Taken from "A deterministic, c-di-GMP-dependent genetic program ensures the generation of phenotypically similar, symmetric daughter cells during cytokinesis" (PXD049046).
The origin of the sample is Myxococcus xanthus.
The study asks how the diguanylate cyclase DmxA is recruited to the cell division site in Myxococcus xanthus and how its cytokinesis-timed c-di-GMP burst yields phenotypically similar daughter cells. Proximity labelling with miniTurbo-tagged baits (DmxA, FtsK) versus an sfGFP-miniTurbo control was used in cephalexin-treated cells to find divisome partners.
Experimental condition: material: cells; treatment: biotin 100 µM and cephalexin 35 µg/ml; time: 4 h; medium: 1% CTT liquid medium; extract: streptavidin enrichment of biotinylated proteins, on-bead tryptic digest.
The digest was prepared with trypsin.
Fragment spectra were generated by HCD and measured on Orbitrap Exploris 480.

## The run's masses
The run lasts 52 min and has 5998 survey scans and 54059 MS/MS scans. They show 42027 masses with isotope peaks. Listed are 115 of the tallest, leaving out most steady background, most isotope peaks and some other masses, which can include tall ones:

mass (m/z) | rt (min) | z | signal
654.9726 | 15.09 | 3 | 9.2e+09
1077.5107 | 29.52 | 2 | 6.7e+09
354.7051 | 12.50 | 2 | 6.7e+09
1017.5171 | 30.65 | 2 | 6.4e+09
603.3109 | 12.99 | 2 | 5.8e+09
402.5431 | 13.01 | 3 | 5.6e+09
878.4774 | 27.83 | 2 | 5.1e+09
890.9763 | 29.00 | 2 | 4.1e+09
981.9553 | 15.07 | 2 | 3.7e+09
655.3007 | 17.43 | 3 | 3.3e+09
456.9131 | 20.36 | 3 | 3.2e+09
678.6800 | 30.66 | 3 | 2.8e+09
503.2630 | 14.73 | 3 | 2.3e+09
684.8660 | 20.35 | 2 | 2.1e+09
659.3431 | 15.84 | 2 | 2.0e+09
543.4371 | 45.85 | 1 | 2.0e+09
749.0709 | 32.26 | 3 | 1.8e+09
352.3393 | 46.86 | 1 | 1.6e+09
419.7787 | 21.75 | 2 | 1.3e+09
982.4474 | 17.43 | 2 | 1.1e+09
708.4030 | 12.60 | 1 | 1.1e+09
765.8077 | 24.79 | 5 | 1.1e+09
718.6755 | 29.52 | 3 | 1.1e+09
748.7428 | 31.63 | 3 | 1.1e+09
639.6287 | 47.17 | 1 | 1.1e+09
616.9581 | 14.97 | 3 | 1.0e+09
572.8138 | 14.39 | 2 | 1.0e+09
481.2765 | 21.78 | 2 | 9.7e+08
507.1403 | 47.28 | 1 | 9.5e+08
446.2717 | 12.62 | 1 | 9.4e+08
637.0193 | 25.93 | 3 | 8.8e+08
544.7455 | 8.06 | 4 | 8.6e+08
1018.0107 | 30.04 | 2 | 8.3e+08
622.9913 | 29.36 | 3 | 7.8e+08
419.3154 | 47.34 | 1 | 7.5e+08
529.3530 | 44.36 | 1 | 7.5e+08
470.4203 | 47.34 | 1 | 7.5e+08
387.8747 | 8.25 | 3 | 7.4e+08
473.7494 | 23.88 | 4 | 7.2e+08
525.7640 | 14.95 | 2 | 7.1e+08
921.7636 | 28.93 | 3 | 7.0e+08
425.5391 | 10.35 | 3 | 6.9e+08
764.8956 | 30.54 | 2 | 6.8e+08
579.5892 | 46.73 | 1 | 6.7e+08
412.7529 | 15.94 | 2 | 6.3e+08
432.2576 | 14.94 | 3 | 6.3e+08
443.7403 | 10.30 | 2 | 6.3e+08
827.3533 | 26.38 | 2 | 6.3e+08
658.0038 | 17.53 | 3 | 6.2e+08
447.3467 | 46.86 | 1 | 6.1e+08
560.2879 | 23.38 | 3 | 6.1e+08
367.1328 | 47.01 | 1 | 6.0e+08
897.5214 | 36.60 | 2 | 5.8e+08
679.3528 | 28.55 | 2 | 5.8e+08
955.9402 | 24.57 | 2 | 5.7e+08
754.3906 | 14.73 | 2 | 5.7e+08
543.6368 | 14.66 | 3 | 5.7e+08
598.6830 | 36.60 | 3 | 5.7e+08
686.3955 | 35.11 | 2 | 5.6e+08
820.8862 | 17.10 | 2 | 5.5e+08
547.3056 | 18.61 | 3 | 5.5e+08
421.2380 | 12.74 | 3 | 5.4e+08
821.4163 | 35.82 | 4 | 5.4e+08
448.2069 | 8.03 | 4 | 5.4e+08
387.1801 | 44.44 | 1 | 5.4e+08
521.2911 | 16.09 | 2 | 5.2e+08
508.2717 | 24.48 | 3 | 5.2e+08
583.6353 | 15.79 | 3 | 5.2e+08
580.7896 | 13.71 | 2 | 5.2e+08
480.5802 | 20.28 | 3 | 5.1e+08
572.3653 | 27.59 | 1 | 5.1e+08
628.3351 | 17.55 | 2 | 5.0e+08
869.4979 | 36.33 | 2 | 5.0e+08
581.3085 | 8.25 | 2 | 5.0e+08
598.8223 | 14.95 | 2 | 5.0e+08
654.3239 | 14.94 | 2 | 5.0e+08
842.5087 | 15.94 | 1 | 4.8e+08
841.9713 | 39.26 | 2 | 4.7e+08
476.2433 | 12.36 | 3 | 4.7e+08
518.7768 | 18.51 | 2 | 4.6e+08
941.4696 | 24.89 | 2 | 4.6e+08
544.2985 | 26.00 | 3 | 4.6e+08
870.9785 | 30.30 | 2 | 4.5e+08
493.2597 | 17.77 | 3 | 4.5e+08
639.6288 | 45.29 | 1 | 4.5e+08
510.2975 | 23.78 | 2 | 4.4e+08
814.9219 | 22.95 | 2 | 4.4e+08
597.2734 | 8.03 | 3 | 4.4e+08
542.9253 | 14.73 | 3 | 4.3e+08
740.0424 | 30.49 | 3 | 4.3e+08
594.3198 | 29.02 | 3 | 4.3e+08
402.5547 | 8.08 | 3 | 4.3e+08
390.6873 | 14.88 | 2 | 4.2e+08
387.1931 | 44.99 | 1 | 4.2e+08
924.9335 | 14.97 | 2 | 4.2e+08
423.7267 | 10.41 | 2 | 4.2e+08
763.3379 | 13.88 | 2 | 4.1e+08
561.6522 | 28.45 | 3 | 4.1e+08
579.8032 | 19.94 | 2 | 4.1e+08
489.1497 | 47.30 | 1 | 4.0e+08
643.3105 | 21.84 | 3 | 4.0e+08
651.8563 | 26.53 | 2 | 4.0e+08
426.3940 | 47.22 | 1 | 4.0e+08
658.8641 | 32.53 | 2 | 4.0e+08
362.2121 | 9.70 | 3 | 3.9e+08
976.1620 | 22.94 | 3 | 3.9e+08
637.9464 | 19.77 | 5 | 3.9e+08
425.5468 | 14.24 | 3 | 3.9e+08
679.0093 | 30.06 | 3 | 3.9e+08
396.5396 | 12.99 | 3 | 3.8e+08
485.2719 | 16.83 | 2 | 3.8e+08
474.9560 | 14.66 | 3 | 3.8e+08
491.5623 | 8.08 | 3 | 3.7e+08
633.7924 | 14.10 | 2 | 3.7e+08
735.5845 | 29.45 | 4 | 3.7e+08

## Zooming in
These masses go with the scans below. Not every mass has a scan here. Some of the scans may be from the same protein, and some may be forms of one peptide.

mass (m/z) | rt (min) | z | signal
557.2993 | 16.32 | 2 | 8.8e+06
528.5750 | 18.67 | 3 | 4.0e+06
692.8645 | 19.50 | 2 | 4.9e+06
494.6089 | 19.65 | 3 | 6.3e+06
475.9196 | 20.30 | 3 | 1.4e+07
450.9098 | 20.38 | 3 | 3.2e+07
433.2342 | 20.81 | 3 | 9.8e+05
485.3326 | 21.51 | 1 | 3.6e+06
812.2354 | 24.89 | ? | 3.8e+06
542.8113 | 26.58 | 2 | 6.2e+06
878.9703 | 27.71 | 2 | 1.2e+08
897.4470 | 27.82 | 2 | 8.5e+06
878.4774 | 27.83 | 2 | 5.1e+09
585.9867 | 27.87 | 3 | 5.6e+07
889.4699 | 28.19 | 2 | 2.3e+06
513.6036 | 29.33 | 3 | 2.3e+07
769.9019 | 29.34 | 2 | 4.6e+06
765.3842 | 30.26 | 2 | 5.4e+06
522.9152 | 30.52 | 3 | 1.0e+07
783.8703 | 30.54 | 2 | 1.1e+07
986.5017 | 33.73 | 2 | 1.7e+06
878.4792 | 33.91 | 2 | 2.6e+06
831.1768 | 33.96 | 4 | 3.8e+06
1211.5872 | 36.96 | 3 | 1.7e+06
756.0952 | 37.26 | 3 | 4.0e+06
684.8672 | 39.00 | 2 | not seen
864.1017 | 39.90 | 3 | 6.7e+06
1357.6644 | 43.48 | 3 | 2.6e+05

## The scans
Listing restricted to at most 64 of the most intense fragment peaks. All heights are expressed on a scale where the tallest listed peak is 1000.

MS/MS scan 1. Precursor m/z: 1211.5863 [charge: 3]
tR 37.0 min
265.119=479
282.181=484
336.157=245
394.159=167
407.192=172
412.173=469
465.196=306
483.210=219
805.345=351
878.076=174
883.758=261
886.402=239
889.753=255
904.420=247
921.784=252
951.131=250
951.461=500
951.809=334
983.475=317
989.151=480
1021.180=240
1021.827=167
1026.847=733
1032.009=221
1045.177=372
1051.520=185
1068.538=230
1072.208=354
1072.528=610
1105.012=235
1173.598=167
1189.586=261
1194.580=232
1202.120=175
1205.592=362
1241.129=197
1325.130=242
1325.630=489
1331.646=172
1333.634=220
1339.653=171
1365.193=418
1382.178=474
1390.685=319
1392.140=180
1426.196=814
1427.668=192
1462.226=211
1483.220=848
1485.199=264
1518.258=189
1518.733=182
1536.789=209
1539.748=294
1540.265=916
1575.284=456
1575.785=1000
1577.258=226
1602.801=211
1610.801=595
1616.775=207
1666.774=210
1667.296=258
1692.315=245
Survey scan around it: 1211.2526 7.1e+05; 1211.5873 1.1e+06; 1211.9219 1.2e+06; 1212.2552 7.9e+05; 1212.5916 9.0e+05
Proposed peptides:
* VTVTC[+57.0215]EDVPEGIRQEDHIEGLTSTLANLAAYTE selected as M+1 (0.90)
Ion assignments:
* 265.119 = internal YT
* 282.181 = b3-H2O
* 336.157 = internal AYT
* 394.159 = y3-H2O
* 407.192 = internal AAYT
* 412.173 = y3
* 465.196 = y4-H2O
* 483.210 = y4
* 805.345 = b7
* 886.402 = b8-H2O
* 904.420 = b8
* 951.461 = y18-NH3(2+)
* 1189.586 = b21(2+)
* 1205.592 = p-NH3(3+)
* 1325.130 = b24-H2O(2+)
* 1325.630 = b24-NH3(2+)
* 1382.178 = b25-NH3(2+)
* 1390.685 = b25(2+)
* 1426.196 = b26(2+)
* 1483.220 = b27(2+)
* 1539.748 = b28(2+)
* 1575.284 = b29(2+)
* 1575.785 = b29(2+) 13C
* 1610.801 = b30(2+)
* 1666.774 = y30(2+)
* 1692.315 = b31(2+)

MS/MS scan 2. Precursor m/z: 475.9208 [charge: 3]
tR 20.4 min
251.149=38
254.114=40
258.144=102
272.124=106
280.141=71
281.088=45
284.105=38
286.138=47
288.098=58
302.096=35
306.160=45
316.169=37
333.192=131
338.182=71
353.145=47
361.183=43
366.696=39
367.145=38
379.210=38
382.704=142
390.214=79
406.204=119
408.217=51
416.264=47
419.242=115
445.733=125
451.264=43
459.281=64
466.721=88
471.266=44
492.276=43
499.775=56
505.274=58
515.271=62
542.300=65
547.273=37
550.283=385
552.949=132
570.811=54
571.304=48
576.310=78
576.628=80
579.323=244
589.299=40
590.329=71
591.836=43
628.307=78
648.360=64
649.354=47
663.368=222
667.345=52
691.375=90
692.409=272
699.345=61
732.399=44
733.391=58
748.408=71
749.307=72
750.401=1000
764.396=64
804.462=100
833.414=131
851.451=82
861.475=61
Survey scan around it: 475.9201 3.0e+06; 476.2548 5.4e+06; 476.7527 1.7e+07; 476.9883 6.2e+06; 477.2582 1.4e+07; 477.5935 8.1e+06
Proposed peptides:
* ADVAAH[+57.0215]ITGTVWK (0.30)
* AD[+57.0215]VAAHITGTVWK (0.10)
The fragments leave the site open.
Ion assignments (first sequence):
* 258.144 = a3
* 286.138 = b3
* 316.169 = y2-NH3
* 333.192 = y2
* 499.775 = y8(2+)
* 570.811 = y10(2+)
* 590.329 = y5
* 691.375 = y6
* 804.462 = y7

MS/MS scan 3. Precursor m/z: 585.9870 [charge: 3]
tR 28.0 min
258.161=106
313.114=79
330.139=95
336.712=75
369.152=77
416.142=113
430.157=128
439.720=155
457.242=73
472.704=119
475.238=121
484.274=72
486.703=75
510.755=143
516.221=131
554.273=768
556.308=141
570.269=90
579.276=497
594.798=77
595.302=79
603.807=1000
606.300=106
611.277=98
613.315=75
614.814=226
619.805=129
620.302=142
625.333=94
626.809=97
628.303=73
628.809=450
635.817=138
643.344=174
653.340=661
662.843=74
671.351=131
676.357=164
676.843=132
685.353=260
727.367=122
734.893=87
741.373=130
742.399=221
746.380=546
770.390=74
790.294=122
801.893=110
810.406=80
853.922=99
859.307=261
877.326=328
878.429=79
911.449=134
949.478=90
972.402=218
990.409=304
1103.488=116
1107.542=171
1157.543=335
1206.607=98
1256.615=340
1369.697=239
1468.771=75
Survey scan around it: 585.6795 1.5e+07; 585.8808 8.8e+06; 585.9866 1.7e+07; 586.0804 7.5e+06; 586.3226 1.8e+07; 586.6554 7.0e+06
Proposed peptides:
* VKEAQSVNEGDVLVVLG (0.90)
Ion assignments:
* 416.142 = internal NEGD
* 457.242 = internal KEAQ
* 556.308 = b5
* 570.269 = b11-H2O(2+)
* 579.276 = b11(2+)
* 619.805 = b12-H2O(2+)
* 620.302 = b12-NH3(2+)
* 625.333 = b6-H2O
* 628.809 = b12(2+)
* 643.344 = b6
* 676.843 = b13-NH3(2+)
* 685.353 = b13(2+)
* 734.893 = b14(2+)
* 1157.543 = b11
* 1256.615 = b12
* 1369.697 = b13
* 1468.771 = b14

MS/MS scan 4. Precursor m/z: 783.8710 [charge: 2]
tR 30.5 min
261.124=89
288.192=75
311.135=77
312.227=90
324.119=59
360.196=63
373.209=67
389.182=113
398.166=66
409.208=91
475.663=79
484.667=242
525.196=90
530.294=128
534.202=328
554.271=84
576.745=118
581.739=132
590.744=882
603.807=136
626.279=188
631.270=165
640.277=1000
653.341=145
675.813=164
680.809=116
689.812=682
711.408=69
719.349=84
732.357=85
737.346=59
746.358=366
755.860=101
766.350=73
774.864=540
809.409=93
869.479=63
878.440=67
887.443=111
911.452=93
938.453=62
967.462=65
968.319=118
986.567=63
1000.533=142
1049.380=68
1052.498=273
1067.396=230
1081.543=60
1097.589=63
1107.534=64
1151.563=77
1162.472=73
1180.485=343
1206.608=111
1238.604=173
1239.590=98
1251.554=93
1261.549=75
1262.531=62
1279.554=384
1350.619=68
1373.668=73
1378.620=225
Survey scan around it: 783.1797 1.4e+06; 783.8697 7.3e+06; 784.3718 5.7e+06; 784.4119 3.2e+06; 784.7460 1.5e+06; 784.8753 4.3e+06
Against scan 3, the neutral mass is about 189.21 Da lighter. Shifted by that mass: that scan's b11 to 968.319 (b9 here), b12 to 1067.396 (b10 here), b13 to 1180.485 (b11 here), b14 to 1279.554 (b12 here).
Proposed peptides:
* EAQSVNEGDVLVVLG with a calcium ion in place of two protons (+37.947 Da) (unlocalised) (0.90)
Ion assignments:
* 288.192 = y3
* 311.135 = b3-H2O
* 312.227 = internal VLV
* 398.166 = b4-H2O
* 774.864 = p-H2O(2+)
* 809.409 = y8
* 938.453 = y9
* 968.319 = b9
* 1049.380 = b10-H2O
* 1052.498 = y10
* 1067.396 = b10
* 1151.563 = y11
* 1162.472 = b11-H2O
* 1180.485 = b11
* 1238.604 = y12
* 1251.554 = a12
* 1261.549 = b12-H2O
* 1262.531 = b12-NH3
* 1279.554 = b12
* 1350.619 = a13
* 1378.620 = b13

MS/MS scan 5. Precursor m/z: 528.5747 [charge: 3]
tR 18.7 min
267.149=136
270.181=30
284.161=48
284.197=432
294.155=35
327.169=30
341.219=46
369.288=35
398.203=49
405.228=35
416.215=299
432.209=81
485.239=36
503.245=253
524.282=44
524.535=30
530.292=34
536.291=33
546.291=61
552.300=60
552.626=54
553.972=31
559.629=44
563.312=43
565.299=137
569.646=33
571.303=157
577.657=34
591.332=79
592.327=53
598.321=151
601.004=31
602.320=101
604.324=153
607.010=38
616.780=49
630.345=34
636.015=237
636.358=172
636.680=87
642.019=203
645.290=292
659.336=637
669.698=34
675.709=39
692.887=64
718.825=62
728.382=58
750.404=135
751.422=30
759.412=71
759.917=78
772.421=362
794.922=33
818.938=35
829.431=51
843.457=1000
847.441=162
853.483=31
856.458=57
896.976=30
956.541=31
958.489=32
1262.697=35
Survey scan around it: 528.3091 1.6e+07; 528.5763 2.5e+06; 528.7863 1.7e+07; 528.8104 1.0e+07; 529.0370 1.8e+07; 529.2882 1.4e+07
Proposed peptides:
* FFGGGC[+57.0215]ETHSVVMR (0.90)
Ion assignments:
* 267.149 = a2
* 405.228 = y3
* 591.332 = y5
* 616.780 = y11(2+)
* 645.290 = y12(2+)
* 718.825 = y13(2+)
* 728.382 = y6
* 829.431 = y7
* 958.489 = y8
Probably mixed in: VIALGVSPDGK, charge 2, m/z 528.31; its peaks: b3 284.197, y4 416.215, y5 503.245, y7 659.336, y8 772.421, y9 843.457, y10 956.541

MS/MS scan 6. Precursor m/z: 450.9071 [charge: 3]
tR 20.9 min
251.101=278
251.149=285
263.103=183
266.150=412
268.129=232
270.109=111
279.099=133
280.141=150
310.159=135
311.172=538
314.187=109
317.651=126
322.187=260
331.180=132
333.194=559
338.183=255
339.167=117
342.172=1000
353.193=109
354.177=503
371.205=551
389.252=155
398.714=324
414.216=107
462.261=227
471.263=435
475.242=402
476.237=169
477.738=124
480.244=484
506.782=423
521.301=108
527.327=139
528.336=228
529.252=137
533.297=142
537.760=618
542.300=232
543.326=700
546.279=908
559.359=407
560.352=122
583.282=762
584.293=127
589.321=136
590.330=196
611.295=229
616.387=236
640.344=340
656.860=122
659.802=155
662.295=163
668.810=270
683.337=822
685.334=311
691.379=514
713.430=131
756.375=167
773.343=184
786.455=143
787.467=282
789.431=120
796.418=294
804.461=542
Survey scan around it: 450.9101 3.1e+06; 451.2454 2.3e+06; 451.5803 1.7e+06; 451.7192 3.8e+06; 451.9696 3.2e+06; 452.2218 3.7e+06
Proposed peptides: no confident match

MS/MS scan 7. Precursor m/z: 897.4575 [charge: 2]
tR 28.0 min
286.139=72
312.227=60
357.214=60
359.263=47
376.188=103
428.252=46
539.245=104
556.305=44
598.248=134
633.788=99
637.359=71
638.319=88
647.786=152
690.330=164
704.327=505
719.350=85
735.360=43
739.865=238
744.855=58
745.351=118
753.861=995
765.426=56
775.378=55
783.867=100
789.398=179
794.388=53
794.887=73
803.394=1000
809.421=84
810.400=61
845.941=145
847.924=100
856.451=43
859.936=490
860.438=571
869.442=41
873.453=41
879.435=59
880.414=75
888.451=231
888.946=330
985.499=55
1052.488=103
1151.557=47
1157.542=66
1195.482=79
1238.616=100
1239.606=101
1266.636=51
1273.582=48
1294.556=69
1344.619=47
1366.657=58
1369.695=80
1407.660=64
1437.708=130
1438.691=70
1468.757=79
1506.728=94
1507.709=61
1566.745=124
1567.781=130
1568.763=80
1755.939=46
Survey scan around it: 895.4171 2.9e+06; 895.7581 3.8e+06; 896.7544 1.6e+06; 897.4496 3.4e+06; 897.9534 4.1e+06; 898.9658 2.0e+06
Compared with scan 3, this peptide measures about 37.96 Da heavier. Shared peaks include that scan's b5. Shifted by that mass, divided by the ion's charge: scan 3's b11 to 1195.482, b11(2+) to 598.248, b12 to 1294.556, b12(2+) to 647.786, b13 to 1407.660.
Proposed peptides:
* VKEAQSVNEGDVLVVLG, carrying a potassium ion in place of a proton (+37.956 Da) at an undetermined site (0.90)
Ion assignments:
* 312.227 = internal VLV
* 357.214 = b3
* 428.252 = b4
* 556.305 = b5
* 598.248 = b11(2+)
* 647.786 = b12(2+)
* 704.327 = b13(2+)
* 744.855 = b14-H2O(2+)
* 745.351 = b14-NH3(2+)
* 753.861 = b14(2+)
* 794.388 = b15-H2O(2+)
* 794.887 = b15-NH3(2+)
* 803.394 = b15(2+)
* 809.421 = y8
* 847.924 = y16(2+)
* 856.451 = b8
* 859.936 = b16(2+)
* 860.438 = b16(2+) 13C
* 888.451 = p-H2O(2+)
* 888.946 = p-NH3(2+)
* 985.499 = b9
* 1052.488 = y10
* 1151.557 = y11
* 1195.482 = b11
* 1238.616 = y12
* 1294.556 = b12
* 1366.657 = y13
* 1407.660 = b13
* 1437.708 = y14
* 1506.728 = b14
* 1566.745 = y15

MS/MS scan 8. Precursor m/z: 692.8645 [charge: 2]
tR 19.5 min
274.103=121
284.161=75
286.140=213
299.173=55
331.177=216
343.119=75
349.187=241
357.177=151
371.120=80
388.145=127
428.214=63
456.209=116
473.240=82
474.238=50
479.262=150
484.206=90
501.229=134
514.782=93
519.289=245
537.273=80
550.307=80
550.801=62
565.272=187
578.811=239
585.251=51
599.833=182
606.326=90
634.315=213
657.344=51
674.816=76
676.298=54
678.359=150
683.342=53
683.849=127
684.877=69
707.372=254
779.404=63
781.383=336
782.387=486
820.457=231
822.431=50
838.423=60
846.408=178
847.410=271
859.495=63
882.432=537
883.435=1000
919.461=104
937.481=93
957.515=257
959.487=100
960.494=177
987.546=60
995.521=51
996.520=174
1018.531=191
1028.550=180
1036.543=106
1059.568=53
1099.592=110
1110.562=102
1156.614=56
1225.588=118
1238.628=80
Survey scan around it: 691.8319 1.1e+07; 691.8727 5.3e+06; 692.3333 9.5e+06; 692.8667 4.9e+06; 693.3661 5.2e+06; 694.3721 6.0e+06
Proposed peptides:
* ADVAAHITGTVW[+15.9949]K (0.90)
Ion assignments:
* 286.140 = b3
* 331.177 = y2-H2O
* 349.187 = y2
* 357.177 = b4
* 428.214 = b5
* 479.262 = y8(2+)
* 514.782 = y9(2+)
* 565.272 = b6
* 599.833 = y11(2+)
* 606.326 = y5
* 657.344 = y12(2+)
* 678.359 = b7
* 707.372 = y6
* 779.404 = b8
* 820.457 = y7
* 919.461 = b10-H2O
* 937.481 = b10
* 957.515 = y8
* 1018.531 = b11-H2O
* 1028.550 = y9
* 1036.543 = b11
* 1099.592 = y10
* 1238.628 = b12

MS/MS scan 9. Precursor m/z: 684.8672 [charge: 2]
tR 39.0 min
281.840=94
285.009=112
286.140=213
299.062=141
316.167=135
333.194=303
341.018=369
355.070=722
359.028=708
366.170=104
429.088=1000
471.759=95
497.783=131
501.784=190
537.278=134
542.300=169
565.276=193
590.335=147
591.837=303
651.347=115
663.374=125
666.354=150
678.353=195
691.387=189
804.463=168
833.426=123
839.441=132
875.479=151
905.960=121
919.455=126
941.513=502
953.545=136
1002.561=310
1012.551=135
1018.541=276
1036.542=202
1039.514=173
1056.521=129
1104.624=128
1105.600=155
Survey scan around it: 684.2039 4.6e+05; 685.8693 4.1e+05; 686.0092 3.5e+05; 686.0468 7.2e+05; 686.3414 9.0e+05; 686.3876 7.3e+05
Against scan 8, the neutral mass is about 15.99 Da lighter. Shared peaks include that scan's b3, b6, b7 and b11. Moved by the same mass: that scan's y2 to 333.194, y5 to 590.335, y6 to 691.387, y7 to 804.463, y8 to 941.513.
Proposed peptides:
* ADVAAHITGTVWK (0.99)
Ion assignments:
* 286.140 = b3
* 316.167 = y2-NH3
* 333.194 = y2
* 497.783 = y9-H2O(2+)
* 537.278 = a6
* 542.300 = y10(2+)
* 565.276 = b6
* 590.335 = y5
* 591.837 = y11(2+)
* 678.353 = b7
* 691.387 = y6
* 804.463 = y7
* 919.455 = b10-H2O
* 941.513 = y8
* 1012.551 = y9
* 1018.541 = b11-H2O
* 1036.542 = b11

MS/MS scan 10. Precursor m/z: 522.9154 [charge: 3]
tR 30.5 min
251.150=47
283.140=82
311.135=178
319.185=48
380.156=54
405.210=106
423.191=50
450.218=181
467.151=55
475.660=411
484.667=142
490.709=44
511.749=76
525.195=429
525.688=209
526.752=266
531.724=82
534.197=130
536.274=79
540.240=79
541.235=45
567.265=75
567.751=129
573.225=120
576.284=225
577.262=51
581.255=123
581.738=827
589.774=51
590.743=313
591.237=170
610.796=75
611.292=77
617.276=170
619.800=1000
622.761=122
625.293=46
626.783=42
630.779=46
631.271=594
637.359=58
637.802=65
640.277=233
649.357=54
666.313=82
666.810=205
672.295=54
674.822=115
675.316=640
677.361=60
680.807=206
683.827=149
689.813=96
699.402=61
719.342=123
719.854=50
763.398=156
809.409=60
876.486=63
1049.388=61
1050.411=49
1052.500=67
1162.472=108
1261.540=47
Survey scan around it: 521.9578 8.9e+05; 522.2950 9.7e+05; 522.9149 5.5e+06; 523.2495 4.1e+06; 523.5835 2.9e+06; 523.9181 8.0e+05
Proposed peptides:
* EAQSVNEGDVLVVLG, carrying a calcium ion in place of two protons (+37.947 Da) at an undetermined site (0.40)
Ion assignments:
* 311.135 = b3-H2O
* 809.409 = y8
* 1049.388 = b10-H2O
* 1052.500 = y10
* 1162.472 = b11-H2O
* 1261.540 = b12-H2O

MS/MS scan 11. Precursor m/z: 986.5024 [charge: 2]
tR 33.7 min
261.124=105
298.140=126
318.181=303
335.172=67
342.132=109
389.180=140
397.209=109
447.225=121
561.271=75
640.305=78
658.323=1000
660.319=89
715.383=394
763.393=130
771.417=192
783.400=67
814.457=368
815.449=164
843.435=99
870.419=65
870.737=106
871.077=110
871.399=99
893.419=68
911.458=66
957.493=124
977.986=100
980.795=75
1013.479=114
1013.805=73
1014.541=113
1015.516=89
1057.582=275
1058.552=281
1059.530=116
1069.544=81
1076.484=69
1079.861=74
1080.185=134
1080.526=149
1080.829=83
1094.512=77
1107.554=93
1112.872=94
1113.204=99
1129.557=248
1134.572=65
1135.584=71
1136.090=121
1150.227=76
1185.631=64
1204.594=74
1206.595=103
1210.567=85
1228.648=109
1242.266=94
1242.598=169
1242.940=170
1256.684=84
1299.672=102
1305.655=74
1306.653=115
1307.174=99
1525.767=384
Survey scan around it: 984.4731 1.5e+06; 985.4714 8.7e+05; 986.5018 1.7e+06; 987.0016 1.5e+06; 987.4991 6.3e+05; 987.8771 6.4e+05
Proposed peptides:
* AFVEPEAVATWLPPEGMK (0.99)
Ion assignments:
* 261.124 = y2-NH3
* 298.140 = internal PEA
* 318.181 = b3
* 335.172 = y3
* 397.209 = internal PEAV
* 447.225 = b4
* 561.271 = y5
* 640.305 = y6-H2O
* 658.323 = y6
* 763.393 = y14(2+)
* 771.417 = y7
* 843.435 = b8
* 957.493 = y8
* 977.986 = p-NH3(2+)
* 1015.516 = b10
* 1058.552 = y9
* 1129.557 = y10
* 1228.648 = y11
* 1299.672 = y12
* 1525.767 = y14

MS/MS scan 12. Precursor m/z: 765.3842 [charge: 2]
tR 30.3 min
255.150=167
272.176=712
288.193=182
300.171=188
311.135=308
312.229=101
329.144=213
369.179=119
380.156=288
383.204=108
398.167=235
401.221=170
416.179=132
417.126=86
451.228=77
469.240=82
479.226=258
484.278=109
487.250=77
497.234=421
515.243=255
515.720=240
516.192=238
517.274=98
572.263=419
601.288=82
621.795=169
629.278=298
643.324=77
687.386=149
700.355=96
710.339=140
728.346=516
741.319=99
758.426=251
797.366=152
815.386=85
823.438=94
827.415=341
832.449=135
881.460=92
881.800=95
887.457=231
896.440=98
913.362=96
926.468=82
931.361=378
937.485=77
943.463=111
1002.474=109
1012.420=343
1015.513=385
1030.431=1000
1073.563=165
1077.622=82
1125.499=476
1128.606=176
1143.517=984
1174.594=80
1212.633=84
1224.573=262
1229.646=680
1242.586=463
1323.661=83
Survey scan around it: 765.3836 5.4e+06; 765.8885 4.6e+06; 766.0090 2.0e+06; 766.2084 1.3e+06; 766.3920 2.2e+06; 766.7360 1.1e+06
Compared with scan 4, the neutral mass is about 36.97 Da lighter. Recurring here: that scan's y3. Shifted by that mass: that scan's b9 to 931.361, b10 to 1030.431, b11 to 1143.517, b12 to 1242.586, y10 to 1015.513.
Proposed peptides:
* EAQSVN[+0.9840]EGDVLVVLG (0.90)
Ion assignments:
* 288.193 = y3
* 311.135 = b3-H2O
* 312.229 = internal VLV
* 329.144 = b3
* 398.167 = b4-H2O
* 416.179 = b4
* 417.126 = internal N[+0.9840]EGD
* 487.250 = a5
* 497.234 = b5-H2O
* 515.243 = b5
* 741.319 = b7-H2O
* 913.362 = b9-H2O
* 931.361 = b9
* 1012.420 = b10-H2O
* 1015.513 = y10
* 1030.431 = b10
* 1125.499 = b11-H2O
* 1143.517 = b11
* 1224.573 = b12-H2O
* 1242.586 = b12
* 1323.661 = b13-H2O

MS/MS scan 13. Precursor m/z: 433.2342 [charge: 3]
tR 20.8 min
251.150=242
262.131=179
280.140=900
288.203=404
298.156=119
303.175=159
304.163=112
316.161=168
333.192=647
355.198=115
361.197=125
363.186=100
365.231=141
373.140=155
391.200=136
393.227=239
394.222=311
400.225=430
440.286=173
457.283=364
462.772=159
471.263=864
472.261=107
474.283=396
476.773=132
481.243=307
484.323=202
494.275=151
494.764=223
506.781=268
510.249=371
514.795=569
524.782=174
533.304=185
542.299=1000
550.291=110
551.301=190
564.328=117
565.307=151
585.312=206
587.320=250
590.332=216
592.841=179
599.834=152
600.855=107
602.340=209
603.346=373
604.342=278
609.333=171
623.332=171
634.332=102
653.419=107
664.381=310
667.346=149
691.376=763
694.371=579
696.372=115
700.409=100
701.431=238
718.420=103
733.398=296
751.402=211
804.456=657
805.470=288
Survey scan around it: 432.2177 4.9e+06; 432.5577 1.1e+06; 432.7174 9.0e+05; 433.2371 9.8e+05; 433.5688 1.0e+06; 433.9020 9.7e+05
Relative to scan 9, the neutral mass is about 71.04 Da lighter. Shared peaks include that scan's y2, y5, y6, y7 and y10(2+).
Proposed peptides:
* DVAAHITGTVWK (0.99)
Ion assignments:
* 280.140 = internal AAH
* 304.163 = b6(2+)
* 316.161 = y2-NH3
* 333.192 = y2
* 393.227 = internal AAHI
* 394.222 = y7-NH3(2+)
* 471.263 = y8(2+)
* 506.781 = y9(2+)
* 533.304 = y4
* 542.299 = y10(2+)
* 590.332 = y5
* 691.376 = y6
* 804.456 = y7

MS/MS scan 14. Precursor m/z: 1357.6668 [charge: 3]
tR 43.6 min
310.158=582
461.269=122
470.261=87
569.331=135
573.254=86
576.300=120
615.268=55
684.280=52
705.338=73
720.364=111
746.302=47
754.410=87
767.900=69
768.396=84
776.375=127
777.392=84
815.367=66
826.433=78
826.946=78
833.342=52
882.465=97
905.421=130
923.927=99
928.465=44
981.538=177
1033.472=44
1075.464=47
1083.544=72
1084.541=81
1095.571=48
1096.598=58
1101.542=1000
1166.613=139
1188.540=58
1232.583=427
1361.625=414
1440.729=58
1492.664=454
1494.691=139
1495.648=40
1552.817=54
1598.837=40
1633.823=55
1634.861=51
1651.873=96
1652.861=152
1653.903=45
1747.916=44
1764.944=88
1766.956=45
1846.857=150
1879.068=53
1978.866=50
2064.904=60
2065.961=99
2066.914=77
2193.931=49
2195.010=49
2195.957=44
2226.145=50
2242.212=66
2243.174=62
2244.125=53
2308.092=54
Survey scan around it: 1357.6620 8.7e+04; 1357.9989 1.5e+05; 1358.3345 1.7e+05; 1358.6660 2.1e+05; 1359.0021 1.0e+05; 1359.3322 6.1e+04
Proposed peptides:
* IEVQVGQQVNAGDTLVILESMK[+226.0776]MEMPVEAEDGGTVK (0.90)
Ion assignments:
* 461.269 = y5
* 470.261 = b4
* 569.331 = b5
* 573.254 = internal SMK[+226.0776]
* 576.300 = y6
* 705.338 = y7
* 746.302 = internal MK[+226.0776]ME
* 754.410 = b7
* 776.375 = y8
* 882.465 = b8
* 905.421 = y9
* 923.927 = y15(2+)
* 981.538 = b9
* 1083.544 = y11-H2O
* 1084.541 = y11-H2O 13C
* 1095.571 = b10
* 1101.542 = y11
* 1166.613 = b11
* 1232.583 = y12
* 1361.625 = y13
* 1492.664 = y14
* 1552.817 = b15
* 1633.823 = b16-H2O
* 1634.861 = b16-NH3
* 1651.873 = b16
* 1747.916 = b17-NH3
* 1764.944 = b17
* 1846.857 = y15
* 2064.904 = y17
* 2193.931 = y18

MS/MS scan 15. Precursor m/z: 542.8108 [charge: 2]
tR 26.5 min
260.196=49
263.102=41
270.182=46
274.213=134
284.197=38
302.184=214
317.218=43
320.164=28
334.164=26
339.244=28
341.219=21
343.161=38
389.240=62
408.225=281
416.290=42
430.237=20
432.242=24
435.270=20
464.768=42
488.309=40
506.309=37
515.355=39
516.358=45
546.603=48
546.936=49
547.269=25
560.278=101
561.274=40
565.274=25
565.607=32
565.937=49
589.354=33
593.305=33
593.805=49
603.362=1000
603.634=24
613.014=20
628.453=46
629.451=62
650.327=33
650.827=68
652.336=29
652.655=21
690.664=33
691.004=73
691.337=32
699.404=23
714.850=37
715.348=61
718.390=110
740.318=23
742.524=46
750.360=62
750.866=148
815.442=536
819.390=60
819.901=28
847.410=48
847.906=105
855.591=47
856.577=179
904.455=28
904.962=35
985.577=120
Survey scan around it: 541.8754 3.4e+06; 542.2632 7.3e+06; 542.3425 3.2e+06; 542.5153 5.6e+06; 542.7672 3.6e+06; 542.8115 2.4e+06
Proposed peptides:
* VGLPDPAFIR (0.99)
Ion assignments:
* 270.182 = b3
* 302.184 = y5(2+)
* 408.225 = y7(2+)
* 435.270 = y3
* 464.768 = y8(2+)
* 506.309 = y4
* 603.362 = y5
* 718.390 = y6
* 815.442 = y7
Probably mixed in: VENLLVVGIK, charge 2, m/z 542.34; its peaks: y2 260.196, y3 317.218, b3 343.161, y4 416.290, y5 515.355

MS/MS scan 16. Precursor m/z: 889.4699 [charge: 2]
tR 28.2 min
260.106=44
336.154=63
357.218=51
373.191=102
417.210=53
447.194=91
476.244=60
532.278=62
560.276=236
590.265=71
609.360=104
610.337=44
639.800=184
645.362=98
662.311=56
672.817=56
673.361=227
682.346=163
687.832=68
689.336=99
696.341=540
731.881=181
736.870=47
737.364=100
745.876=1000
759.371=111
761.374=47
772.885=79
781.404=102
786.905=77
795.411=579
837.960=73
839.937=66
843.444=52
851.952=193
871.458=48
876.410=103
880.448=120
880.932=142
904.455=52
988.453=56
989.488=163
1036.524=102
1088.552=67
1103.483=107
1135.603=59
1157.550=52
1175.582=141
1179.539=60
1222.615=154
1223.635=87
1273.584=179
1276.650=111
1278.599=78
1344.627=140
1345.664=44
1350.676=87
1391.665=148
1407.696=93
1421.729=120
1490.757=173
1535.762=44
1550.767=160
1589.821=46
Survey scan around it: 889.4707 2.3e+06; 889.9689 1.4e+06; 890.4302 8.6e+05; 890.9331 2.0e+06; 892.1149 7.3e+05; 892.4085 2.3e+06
Against scan 3, this peptide measures about 21.99 Da heavier. Shifted by that mass, divided by the ion's charge: scan 3's b11 to 1179.539, b11(2+) to 590.265, b12 to 1278.599, b12(2+) to 639.800, b13 to 1391.665.
Proposed peptides:
* VKEAQSVNEGDVLVVLG, carrying a sodium ion in place of a proton (+21.982 Da) at an undetermined site (0.90)
Ion assignments:
* 357.218 = b3
* 590.265 = b11(2+)
* 639.800 = b12(2+)
* 687.832 = b13-NH3(2+)
* 696.341 = b13(2+)
* 736.870 = b14-H2O(2+)
* 737.364 = b14-NH3(2+)
* 745.876 = b14(2+)
* 786.905 = b15-NH3(2+)
* 795.411 = b15(2+)
* 839.937 = y16(2+)
* 843.444 = b16-NH3(2+)
* 851.952 = b16(2+)
* 880.448 = p-H2O(2+)
* 1036.524 = y10
* 1135.603 = y11
* 1179.539 = b11
* 1222.615 = y12
* 1278.599 = b12
* 1350.676 = y13
* 1391.665 = b13
* 1421.729 = y14
* 1490.757 = b14
* 1550.767 = y15
* 1589.821 = b15

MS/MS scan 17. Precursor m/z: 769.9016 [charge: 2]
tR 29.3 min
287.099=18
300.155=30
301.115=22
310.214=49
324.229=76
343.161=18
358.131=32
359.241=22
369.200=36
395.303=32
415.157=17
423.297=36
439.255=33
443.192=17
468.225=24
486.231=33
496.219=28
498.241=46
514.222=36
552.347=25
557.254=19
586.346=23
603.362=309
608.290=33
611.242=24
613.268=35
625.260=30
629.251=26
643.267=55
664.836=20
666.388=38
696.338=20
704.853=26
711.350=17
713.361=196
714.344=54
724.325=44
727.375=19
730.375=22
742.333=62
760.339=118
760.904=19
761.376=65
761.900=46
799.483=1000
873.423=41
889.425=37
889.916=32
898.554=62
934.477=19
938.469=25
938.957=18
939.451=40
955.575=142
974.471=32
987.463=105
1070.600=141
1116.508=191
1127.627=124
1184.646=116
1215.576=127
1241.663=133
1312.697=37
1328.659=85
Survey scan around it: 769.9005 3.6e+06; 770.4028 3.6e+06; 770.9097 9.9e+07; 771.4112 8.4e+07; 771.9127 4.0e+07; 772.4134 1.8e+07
Proposed peptides:
* LPLVENIFDEHGR (0.99)
Ion assignments:
* 310.214 = internal PLV
* 324.229 = b3
* 343.161 = internal VEN
* 369.200 = y3
* 395.303 = a4
* 423.297 = b4
* 439.255 = internal PLVE
* 498.241 = y4
* 552.347 = b5
* 608.290 = y10(2+)
* 613.268 = y5
* 664.836 = y11(2+)
* 666.388 = b6
* 704.853 = y12-NH3(2+)
* 713.361 = y12(2+)
* 742.333 = y6-H2O
* 760.339 = y6
* 760.904 = p-H2O(2+)
* 873.423 = y7
* 987.463 = y8
* 1116.508 = y9
* 1215.576 = y10
* 1328.659 = y11
Probably mixed in: LDAGGGNGVPVPFALR, charge 2, m/z 770.42; its peaks: b3 300.155, y3 359.241, y5 603.362, y7 799.483, y8 898.554, y9 955.575

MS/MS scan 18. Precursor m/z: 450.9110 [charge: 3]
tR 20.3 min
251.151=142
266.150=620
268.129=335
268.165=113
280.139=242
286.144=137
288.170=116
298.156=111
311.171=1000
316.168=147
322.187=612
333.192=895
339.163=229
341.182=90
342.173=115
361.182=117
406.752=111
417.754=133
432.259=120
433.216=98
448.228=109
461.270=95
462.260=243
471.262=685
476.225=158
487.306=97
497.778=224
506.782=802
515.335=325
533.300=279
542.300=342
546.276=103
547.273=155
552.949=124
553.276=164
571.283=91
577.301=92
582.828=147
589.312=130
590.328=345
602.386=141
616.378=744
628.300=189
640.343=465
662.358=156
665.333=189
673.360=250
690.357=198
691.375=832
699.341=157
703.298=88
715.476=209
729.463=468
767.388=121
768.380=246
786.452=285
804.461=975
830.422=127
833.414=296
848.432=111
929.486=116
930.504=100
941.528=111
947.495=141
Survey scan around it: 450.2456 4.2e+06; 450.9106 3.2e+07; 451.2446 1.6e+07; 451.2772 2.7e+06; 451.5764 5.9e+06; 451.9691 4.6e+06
Relative to scan 9, the neutral mass is about 18.01 Da lighter. The peaks in common include scan 9's y2, y5, y6, y7, y8 and y10(2+). Shifted by that mass: that scan's b3 to 268.129.
Proposed peptides:
* AD[-18.0106]VAAHITGTVWK (0.70)
Ion assignments:
* 251.151 = internal HI
* 268.129 = b3
* 280.139 = internal AAH
* 311.171 = a4
* 316.168 = y2-NH3
* 322.187 = internal AHI
* 333.192 = y2
* 339.163 = b4
* 432.259 = y3
* 462.260 = y8-H2O(2+)
* 471.262 = y8(2+)
* 497.778 = y9-H2O(2+)
* 506.782 = y9(2+)
* 542.300 = y10(2+)
* 582.828 = y11-H2O(2+)
* 590.328 = y5
* 640.343 = y12(2+)
* 673.360 = y6-H2O
* 691.375 = y6
* 786.452 = y7-H2O
* 804.461 = y7
* 941.528 = y8

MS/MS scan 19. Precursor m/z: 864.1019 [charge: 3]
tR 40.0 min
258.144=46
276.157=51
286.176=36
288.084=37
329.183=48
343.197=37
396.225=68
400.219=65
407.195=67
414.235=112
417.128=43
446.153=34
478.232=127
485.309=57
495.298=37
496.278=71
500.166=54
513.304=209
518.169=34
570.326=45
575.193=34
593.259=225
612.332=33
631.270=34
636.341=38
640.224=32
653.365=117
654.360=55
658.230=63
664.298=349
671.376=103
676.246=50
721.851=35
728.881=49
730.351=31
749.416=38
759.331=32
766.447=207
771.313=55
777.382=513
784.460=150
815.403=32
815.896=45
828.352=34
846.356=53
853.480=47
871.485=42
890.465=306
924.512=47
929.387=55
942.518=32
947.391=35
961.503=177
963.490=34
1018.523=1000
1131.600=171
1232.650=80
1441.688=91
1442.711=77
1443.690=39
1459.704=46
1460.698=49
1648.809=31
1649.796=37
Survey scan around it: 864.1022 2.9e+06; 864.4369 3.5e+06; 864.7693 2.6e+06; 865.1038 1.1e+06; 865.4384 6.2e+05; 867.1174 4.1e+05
Proposed peptides: unassigned
Some peaks fit a peptide that may have been co-isolated: AITQVGTISANGDETIGAIIADAMEK, charge 3, m/z 863.77; its peaks: y2 276.157, b3 286.176, y3 407.195, b4 414.235, y4 478.232, b5 513.304, b6 570.326, y5 593.259, y6 664.298, b7 671.376, y7 777.382, b8 784.460, b9 871.485, y8 890.465, y9 961.503, y10 1018.523, y12 1232.650

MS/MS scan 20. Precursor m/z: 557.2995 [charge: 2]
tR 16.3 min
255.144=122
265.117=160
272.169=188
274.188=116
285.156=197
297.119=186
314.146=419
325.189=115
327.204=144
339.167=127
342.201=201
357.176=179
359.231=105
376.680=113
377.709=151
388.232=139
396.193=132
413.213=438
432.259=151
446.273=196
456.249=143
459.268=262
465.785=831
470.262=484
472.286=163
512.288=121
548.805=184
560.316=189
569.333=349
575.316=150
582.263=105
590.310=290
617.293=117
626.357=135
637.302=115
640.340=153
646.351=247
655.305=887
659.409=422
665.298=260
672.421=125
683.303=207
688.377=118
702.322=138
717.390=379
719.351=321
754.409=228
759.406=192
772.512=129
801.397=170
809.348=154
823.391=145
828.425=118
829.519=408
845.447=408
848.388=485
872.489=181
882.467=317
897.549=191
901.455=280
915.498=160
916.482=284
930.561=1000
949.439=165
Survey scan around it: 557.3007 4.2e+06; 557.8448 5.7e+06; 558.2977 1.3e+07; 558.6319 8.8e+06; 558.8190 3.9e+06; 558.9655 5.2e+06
Against scan 14, the neutral mass is about 2957.39 Da lighter. The peaks in common include that scan's b4, b5, b7 and b8.
Proposed peptides:
* IEVQVGQQVN (0.75)
Ion assignments:
* 342.201 = b3
* 470.262 = b4
* 569.333 = b5
* 626.357 = b6
* 754.409 = b7
* 882.467 = b8

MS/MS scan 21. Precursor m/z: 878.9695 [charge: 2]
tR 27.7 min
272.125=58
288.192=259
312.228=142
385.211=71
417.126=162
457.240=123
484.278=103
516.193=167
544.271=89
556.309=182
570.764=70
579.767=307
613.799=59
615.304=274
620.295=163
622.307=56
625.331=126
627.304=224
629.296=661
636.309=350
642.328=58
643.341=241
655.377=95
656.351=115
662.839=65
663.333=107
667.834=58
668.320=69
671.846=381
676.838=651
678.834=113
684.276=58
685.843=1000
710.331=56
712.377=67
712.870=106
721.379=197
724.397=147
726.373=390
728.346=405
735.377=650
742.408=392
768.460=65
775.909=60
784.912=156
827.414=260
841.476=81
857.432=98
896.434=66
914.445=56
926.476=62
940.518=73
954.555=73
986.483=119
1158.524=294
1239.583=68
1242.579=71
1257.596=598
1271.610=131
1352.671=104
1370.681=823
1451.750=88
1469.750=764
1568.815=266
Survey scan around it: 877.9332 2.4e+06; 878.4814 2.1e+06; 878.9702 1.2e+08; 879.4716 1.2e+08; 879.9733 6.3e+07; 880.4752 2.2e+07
Against scan 3, this peptide measures about 0.99 Da heavier. Shared peaks include scan 3's b5 and b6. Shifted by that mass, divided by the ion's charge: that scan's b11 to 1158.524, b11(2+) to 579.767, b12 to 1257.596, b12(2+) to 629.296, b13 to 1370.681.
Proposed peptides:
* VKEAQSVN[+0.9840]EGDVLVVLG (0.99)
Ion assignments:
* 272.125 = internal GDV
* 288.192 = y3
* 312.228 = internal VLV
* 385.211 = internal GDVL
* 417.126 = internal N[+0.9840]EGD
* 457.240 = internal KEAQ
* 556.309 = b5
* 570.764 = b11-H2O(2+)
* 579.767 = b11(2+)
* 620.295 = b12-H2O(2+)
* 625.331 = b6-H2O
* 629.296 = b12(2+)
* 643.341 = b6
* 676.838 = b13-H2O(2+)
* 685.843 = b13(2+)
* 724.397 = b7-H2O
* 726.373 = b14-H2O(2+)
* 735.377 = b14(2+)
* 742.408 = b7
* 775.909 = b15-H2O(2+)
* 784.912 = b15(2+)
* 857.432 = b8
* 986.483 = b9
* 1158.524 = b11
* 1239.583 = b12-H2O
* 1257.596 = b12
* 1352.671 = b13-H2O
* 1370.681 = b13
* 1451.750 = b14-H2O
* 1469.750 = b14
* 1568.815 = b15

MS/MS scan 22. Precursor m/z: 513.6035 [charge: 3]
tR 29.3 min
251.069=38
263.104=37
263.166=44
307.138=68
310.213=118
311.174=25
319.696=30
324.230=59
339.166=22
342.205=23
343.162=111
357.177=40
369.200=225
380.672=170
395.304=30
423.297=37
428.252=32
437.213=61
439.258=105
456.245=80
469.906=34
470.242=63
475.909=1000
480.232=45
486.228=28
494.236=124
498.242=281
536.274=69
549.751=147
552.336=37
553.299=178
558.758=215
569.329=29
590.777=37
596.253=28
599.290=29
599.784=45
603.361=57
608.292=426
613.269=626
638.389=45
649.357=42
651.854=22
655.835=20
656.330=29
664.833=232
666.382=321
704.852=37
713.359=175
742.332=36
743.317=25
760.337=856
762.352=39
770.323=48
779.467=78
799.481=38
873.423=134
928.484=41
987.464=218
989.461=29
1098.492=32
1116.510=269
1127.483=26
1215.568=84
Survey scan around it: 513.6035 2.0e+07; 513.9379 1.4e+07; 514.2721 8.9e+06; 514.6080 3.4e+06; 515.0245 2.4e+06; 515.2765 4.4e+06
Same neutral mass as scan 17, in a different charge state and at about the same time. Recurring here: scan 17's y6, y7, y8, y9, y10, y10(2+), y11(2+) and y12(2+).
Proposed peptides:
* LPLVENIFDEHGR (0.99)
Ion assignments:
* 263.104 = internal FD
* 307.138 = y5(2+)
* 310.213 = internal PLV
* 324.230 = b3
* 339.166 = internal ENI-H2O
* 342.205 = internal LVE
* 343.162 = internal VEN
* 357.177 = internal ENI
* 369.200 = y3
* 380.672 = y6(2+)
* 395.304 = a4
* 423.297 = b4
* 437.213 = y7(2+)
* 439.258 = internal PLVE
* 456.245 = internal LVEN
* 475.909 = y12(3+)
* 480.232 = y4-H2O
* 494.236 = y8(2+)
* 498.242 = y4
* 549.751 = y9-H2O(2+)
* 552.336 = b5
* 553.299 = internal PLVEN
* 558.758 = y9(2+)
* 599.290 = y10-H2O(2+)
* 599.784 = y10-NH3(2+)
* 608.292 = y10(2+)
* 613.269 = y5
* 638.389 = a6
* 649.357 = b6-NH3
* 655.835 = y11-H2O(2+)
* 664.833 = y11(2+)
* 666.382 = b6
* 704.852 = y12-NH3(2+)
* 713.359 = y12(2+)
* 742.332 = y6-H2O
* 743.317 = y6-NH3
* 760.337 = y6
* 779.467 = b7
* 873.423 = y7
* 987.464 = y8
* 1098.492 = y9-H2O
* 1116.510 = y9
* 1215.568 = y10

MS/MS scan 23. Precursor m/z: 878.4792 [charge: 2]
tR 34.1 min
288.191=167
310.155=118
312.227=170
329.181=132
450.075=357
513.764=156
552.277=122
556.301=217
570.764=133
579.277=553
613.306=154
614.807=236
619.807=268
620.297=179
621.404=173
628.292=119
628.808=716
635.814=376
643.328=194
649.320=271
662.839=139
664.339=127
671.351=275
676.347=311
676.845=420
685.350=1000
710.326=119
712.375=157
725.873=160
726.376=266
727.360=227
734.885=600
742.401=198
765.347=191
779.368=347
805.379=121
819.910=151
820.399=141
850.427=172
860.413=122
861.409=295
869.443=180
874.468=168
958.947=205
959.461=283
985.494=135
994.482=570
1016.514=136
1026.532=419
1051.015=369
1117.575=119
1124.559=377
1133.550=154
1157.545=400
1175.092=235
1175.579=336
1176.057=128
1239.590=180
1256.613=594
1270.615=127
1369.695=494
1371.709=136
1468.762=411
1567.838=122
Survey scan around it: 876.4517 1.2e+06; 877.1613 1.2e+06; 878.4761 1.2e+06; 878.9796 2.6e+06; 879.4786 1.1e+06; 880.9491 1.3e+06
The same neutral mass as scan 3, at another charge, but 6 min later. Shared peaks include that scan's b11, b11(2+), b12, b12(2+), b13, b13(2+), b14 and b14(2+).
Proposed peptides:
* VKEAQSVNEGDVLVVLG (0.99)
Ion assignments:
* 288.191 = y3
* 312.227 = internal VLV
* 329.181 = internal KEA
* 556.301 = b5
* 570.764 = b11-NH3(2+)
* 579.277 = b11(2+)
* 619.807 = b12-H2O(2+)
* 620.297 = b12-NH3(2+)
* 628.808 = b12(2+)
* 676.347 = b13-H2O(2+)
* 676.845 = b13-NH3(2+)
* 685.350 = b13(2+)
* 725.873 = b14-H2O(2+)
* 726.376 = b14-NH3(2+)
* 734.885 = b14(2+)
* 742.401 = b7
* 985.494 = b9
* 1157.545 = b11
* 1239.590 = b12-NH3
* 1256.613 = b12
* 1369.695 = b13
* 1468.762 = b14
* 1567.838 = b15

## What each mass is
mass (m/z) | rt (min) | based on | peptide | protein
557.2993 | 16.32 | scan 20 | IEVQVGQQVN (uncertain) | Acetyl-CoA carboxylase biotin carboxyl carrier protein subunit (Q1A7N3), if the peptide is right
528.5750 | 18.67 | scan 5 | FFGGGC[+57.0215]ETHSVVMR | Fructose-1,6-bisphosphatase (A0AAE6KTJ3)
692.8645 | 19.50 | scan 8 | ADVAAHITGTVW[+15.9949]K | Acetyl-CoA carboxylase biotin carboxyl carrier protein subunit (Q1A7N3)
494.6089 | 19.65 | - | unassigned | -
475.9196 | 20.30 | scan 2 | ADVAAH[+57.0215]ITGTVWK (only a guess) | Acetyl-CoA carboxylase biotin carboxyl carrier protein subunit (Q1A7N3), if the peptide is right
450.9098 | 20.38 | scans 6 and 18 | AD[-18.0106]VAAHITGTVWK (uncertain) | Acetyl-CoA carboxylase biotin carboxyl carrier protein subunit (Q1A7N3), if the peptide is right
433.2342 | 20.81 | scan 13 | DVAAHITGTVWK | Acetyl-CoA carboxylase biotin carboxyl carrier protein subunit (Q1A7N3)
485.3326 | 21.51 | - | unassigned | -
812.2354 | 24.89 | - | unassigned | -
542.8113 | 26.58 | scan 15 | VGLPDPAFIR | NADH-quinone oxidoreductase subunit L (A0AAE6FX03)
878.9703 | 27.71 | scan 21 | VKEAQSVN[+0.9840]EGDVLVVLG | Acetyl-CoA carboxylase biotin carboxyl carrier protein subunit (Q1A7N3)
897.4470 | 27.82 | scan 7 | VKEAQSVNEGDVLVVLG with a potassium ion in place of a proton (+37.956 Da) (unlocalised) | Acetyl-CoA carboxylase biotin carboxyl carrier protein subunit (Q1A7N3)
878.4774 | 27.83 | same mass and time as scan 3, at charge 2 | VKEAQSVNEGDVLVVLG | Acetyl-CoA carboxylase biotin carboxyl carrier protein subunit (Q1A7N3)
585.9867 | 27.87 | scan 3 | VKEAQSVNEGDVLVVLG | Acetyl-CoA carboxylase biotin carboxyl carrier protein subunit (Q1A7N3)
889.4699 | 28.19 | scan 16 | VKEAQSVNEGDVLVVLG plus a sodium ion in place of a proton (+21.982 Da), site not determined | Acetyl-CoA carboxylase biotin carboxyl carrier protein subunit (Q1A7N3)
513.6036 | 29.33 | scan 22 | LPLVENIFDEHGR | Iron-containing redox enzyme family protein (A0A7Y4IG14)
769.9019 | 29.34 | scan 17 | LPLVENIFDEHGR | Iron-containing redox enzyme family protein (A0A7Y4IG14)
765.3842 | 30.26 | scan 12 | EAQSVN[+0.9840]EGDVLVVLG | Acetyl-CoA carboxylase biotin carboxyl carrier protein subunit (Q1A7N3)
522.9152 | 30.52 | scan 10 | EAQSVNEGDVLVVLG with a calcium ion in place of two protons (+37.947 Da); the site is not settled (only a guess) | Acetyl-CoA carboxylase biotin carboxyl carrier protein subunit (Q1A7N3), if the peptide is right
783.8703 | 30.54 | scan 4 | EAQSVNEGDVLVVLG with a calcium ion in place of two protons (+37.947 Da) (unlocalised) | Acetyl-CoA carboxylase biotin carboxyl carrier protein subunit (Q1A7N3)
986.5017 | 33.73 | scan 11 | AFVEPEAVATWLPPEGMK | Aha1 domain family protein (Q1D6Y5)
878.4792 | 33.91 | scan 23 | VKEAQSVNEGDVLVVLG | Acetyl-CoA carboxylase biotin carboxyl carrier protein subunit (Q1A7N3)
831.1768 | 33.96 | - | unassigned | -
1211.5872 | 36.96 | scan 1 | VTVTC[+57.0215]EDVPEGIRQEDHIEGLTSTLANLAAYTE selected as M+1 | Aha1 domain family protein (Q1D6Y5)
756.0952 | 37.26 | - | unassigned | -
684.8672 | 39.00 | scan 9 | ADVAAHITGTVWK | Acetyl-CoA carboxylase biotin carboxyl carrier protein subunit (Q1A7N3)
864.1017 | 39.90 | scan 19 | unassigned | -
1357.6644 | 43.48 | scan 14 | IEVQVGQQVNAGDTLVILESMK[+226.0776]MEMPVEAEDGGTVK | Acetyl-CoA carboxylase biotin carboxyl carrier protein subunit (Q1A7N3)

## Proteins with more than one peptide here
- Scans 1 and 11: 2 peptides of Aha1 domain family protein (MXAN_3391, Q1D6Y5). These scans cover residues 28-45 and 128-160 of its 160 residues.
- Scans 3, 4, 7, 8, 9, 12, 13, 14, 16, 21 and 23: 5 peptides of Acetyl-CoA carboxylase biotin carboxyl carrier protein subunit (BHS09_27985, Q1A7N3). These scans cover residues 2-50 and 54-70 of its 70 residues. Scans 2, 10, 18 and 20 may belong here too.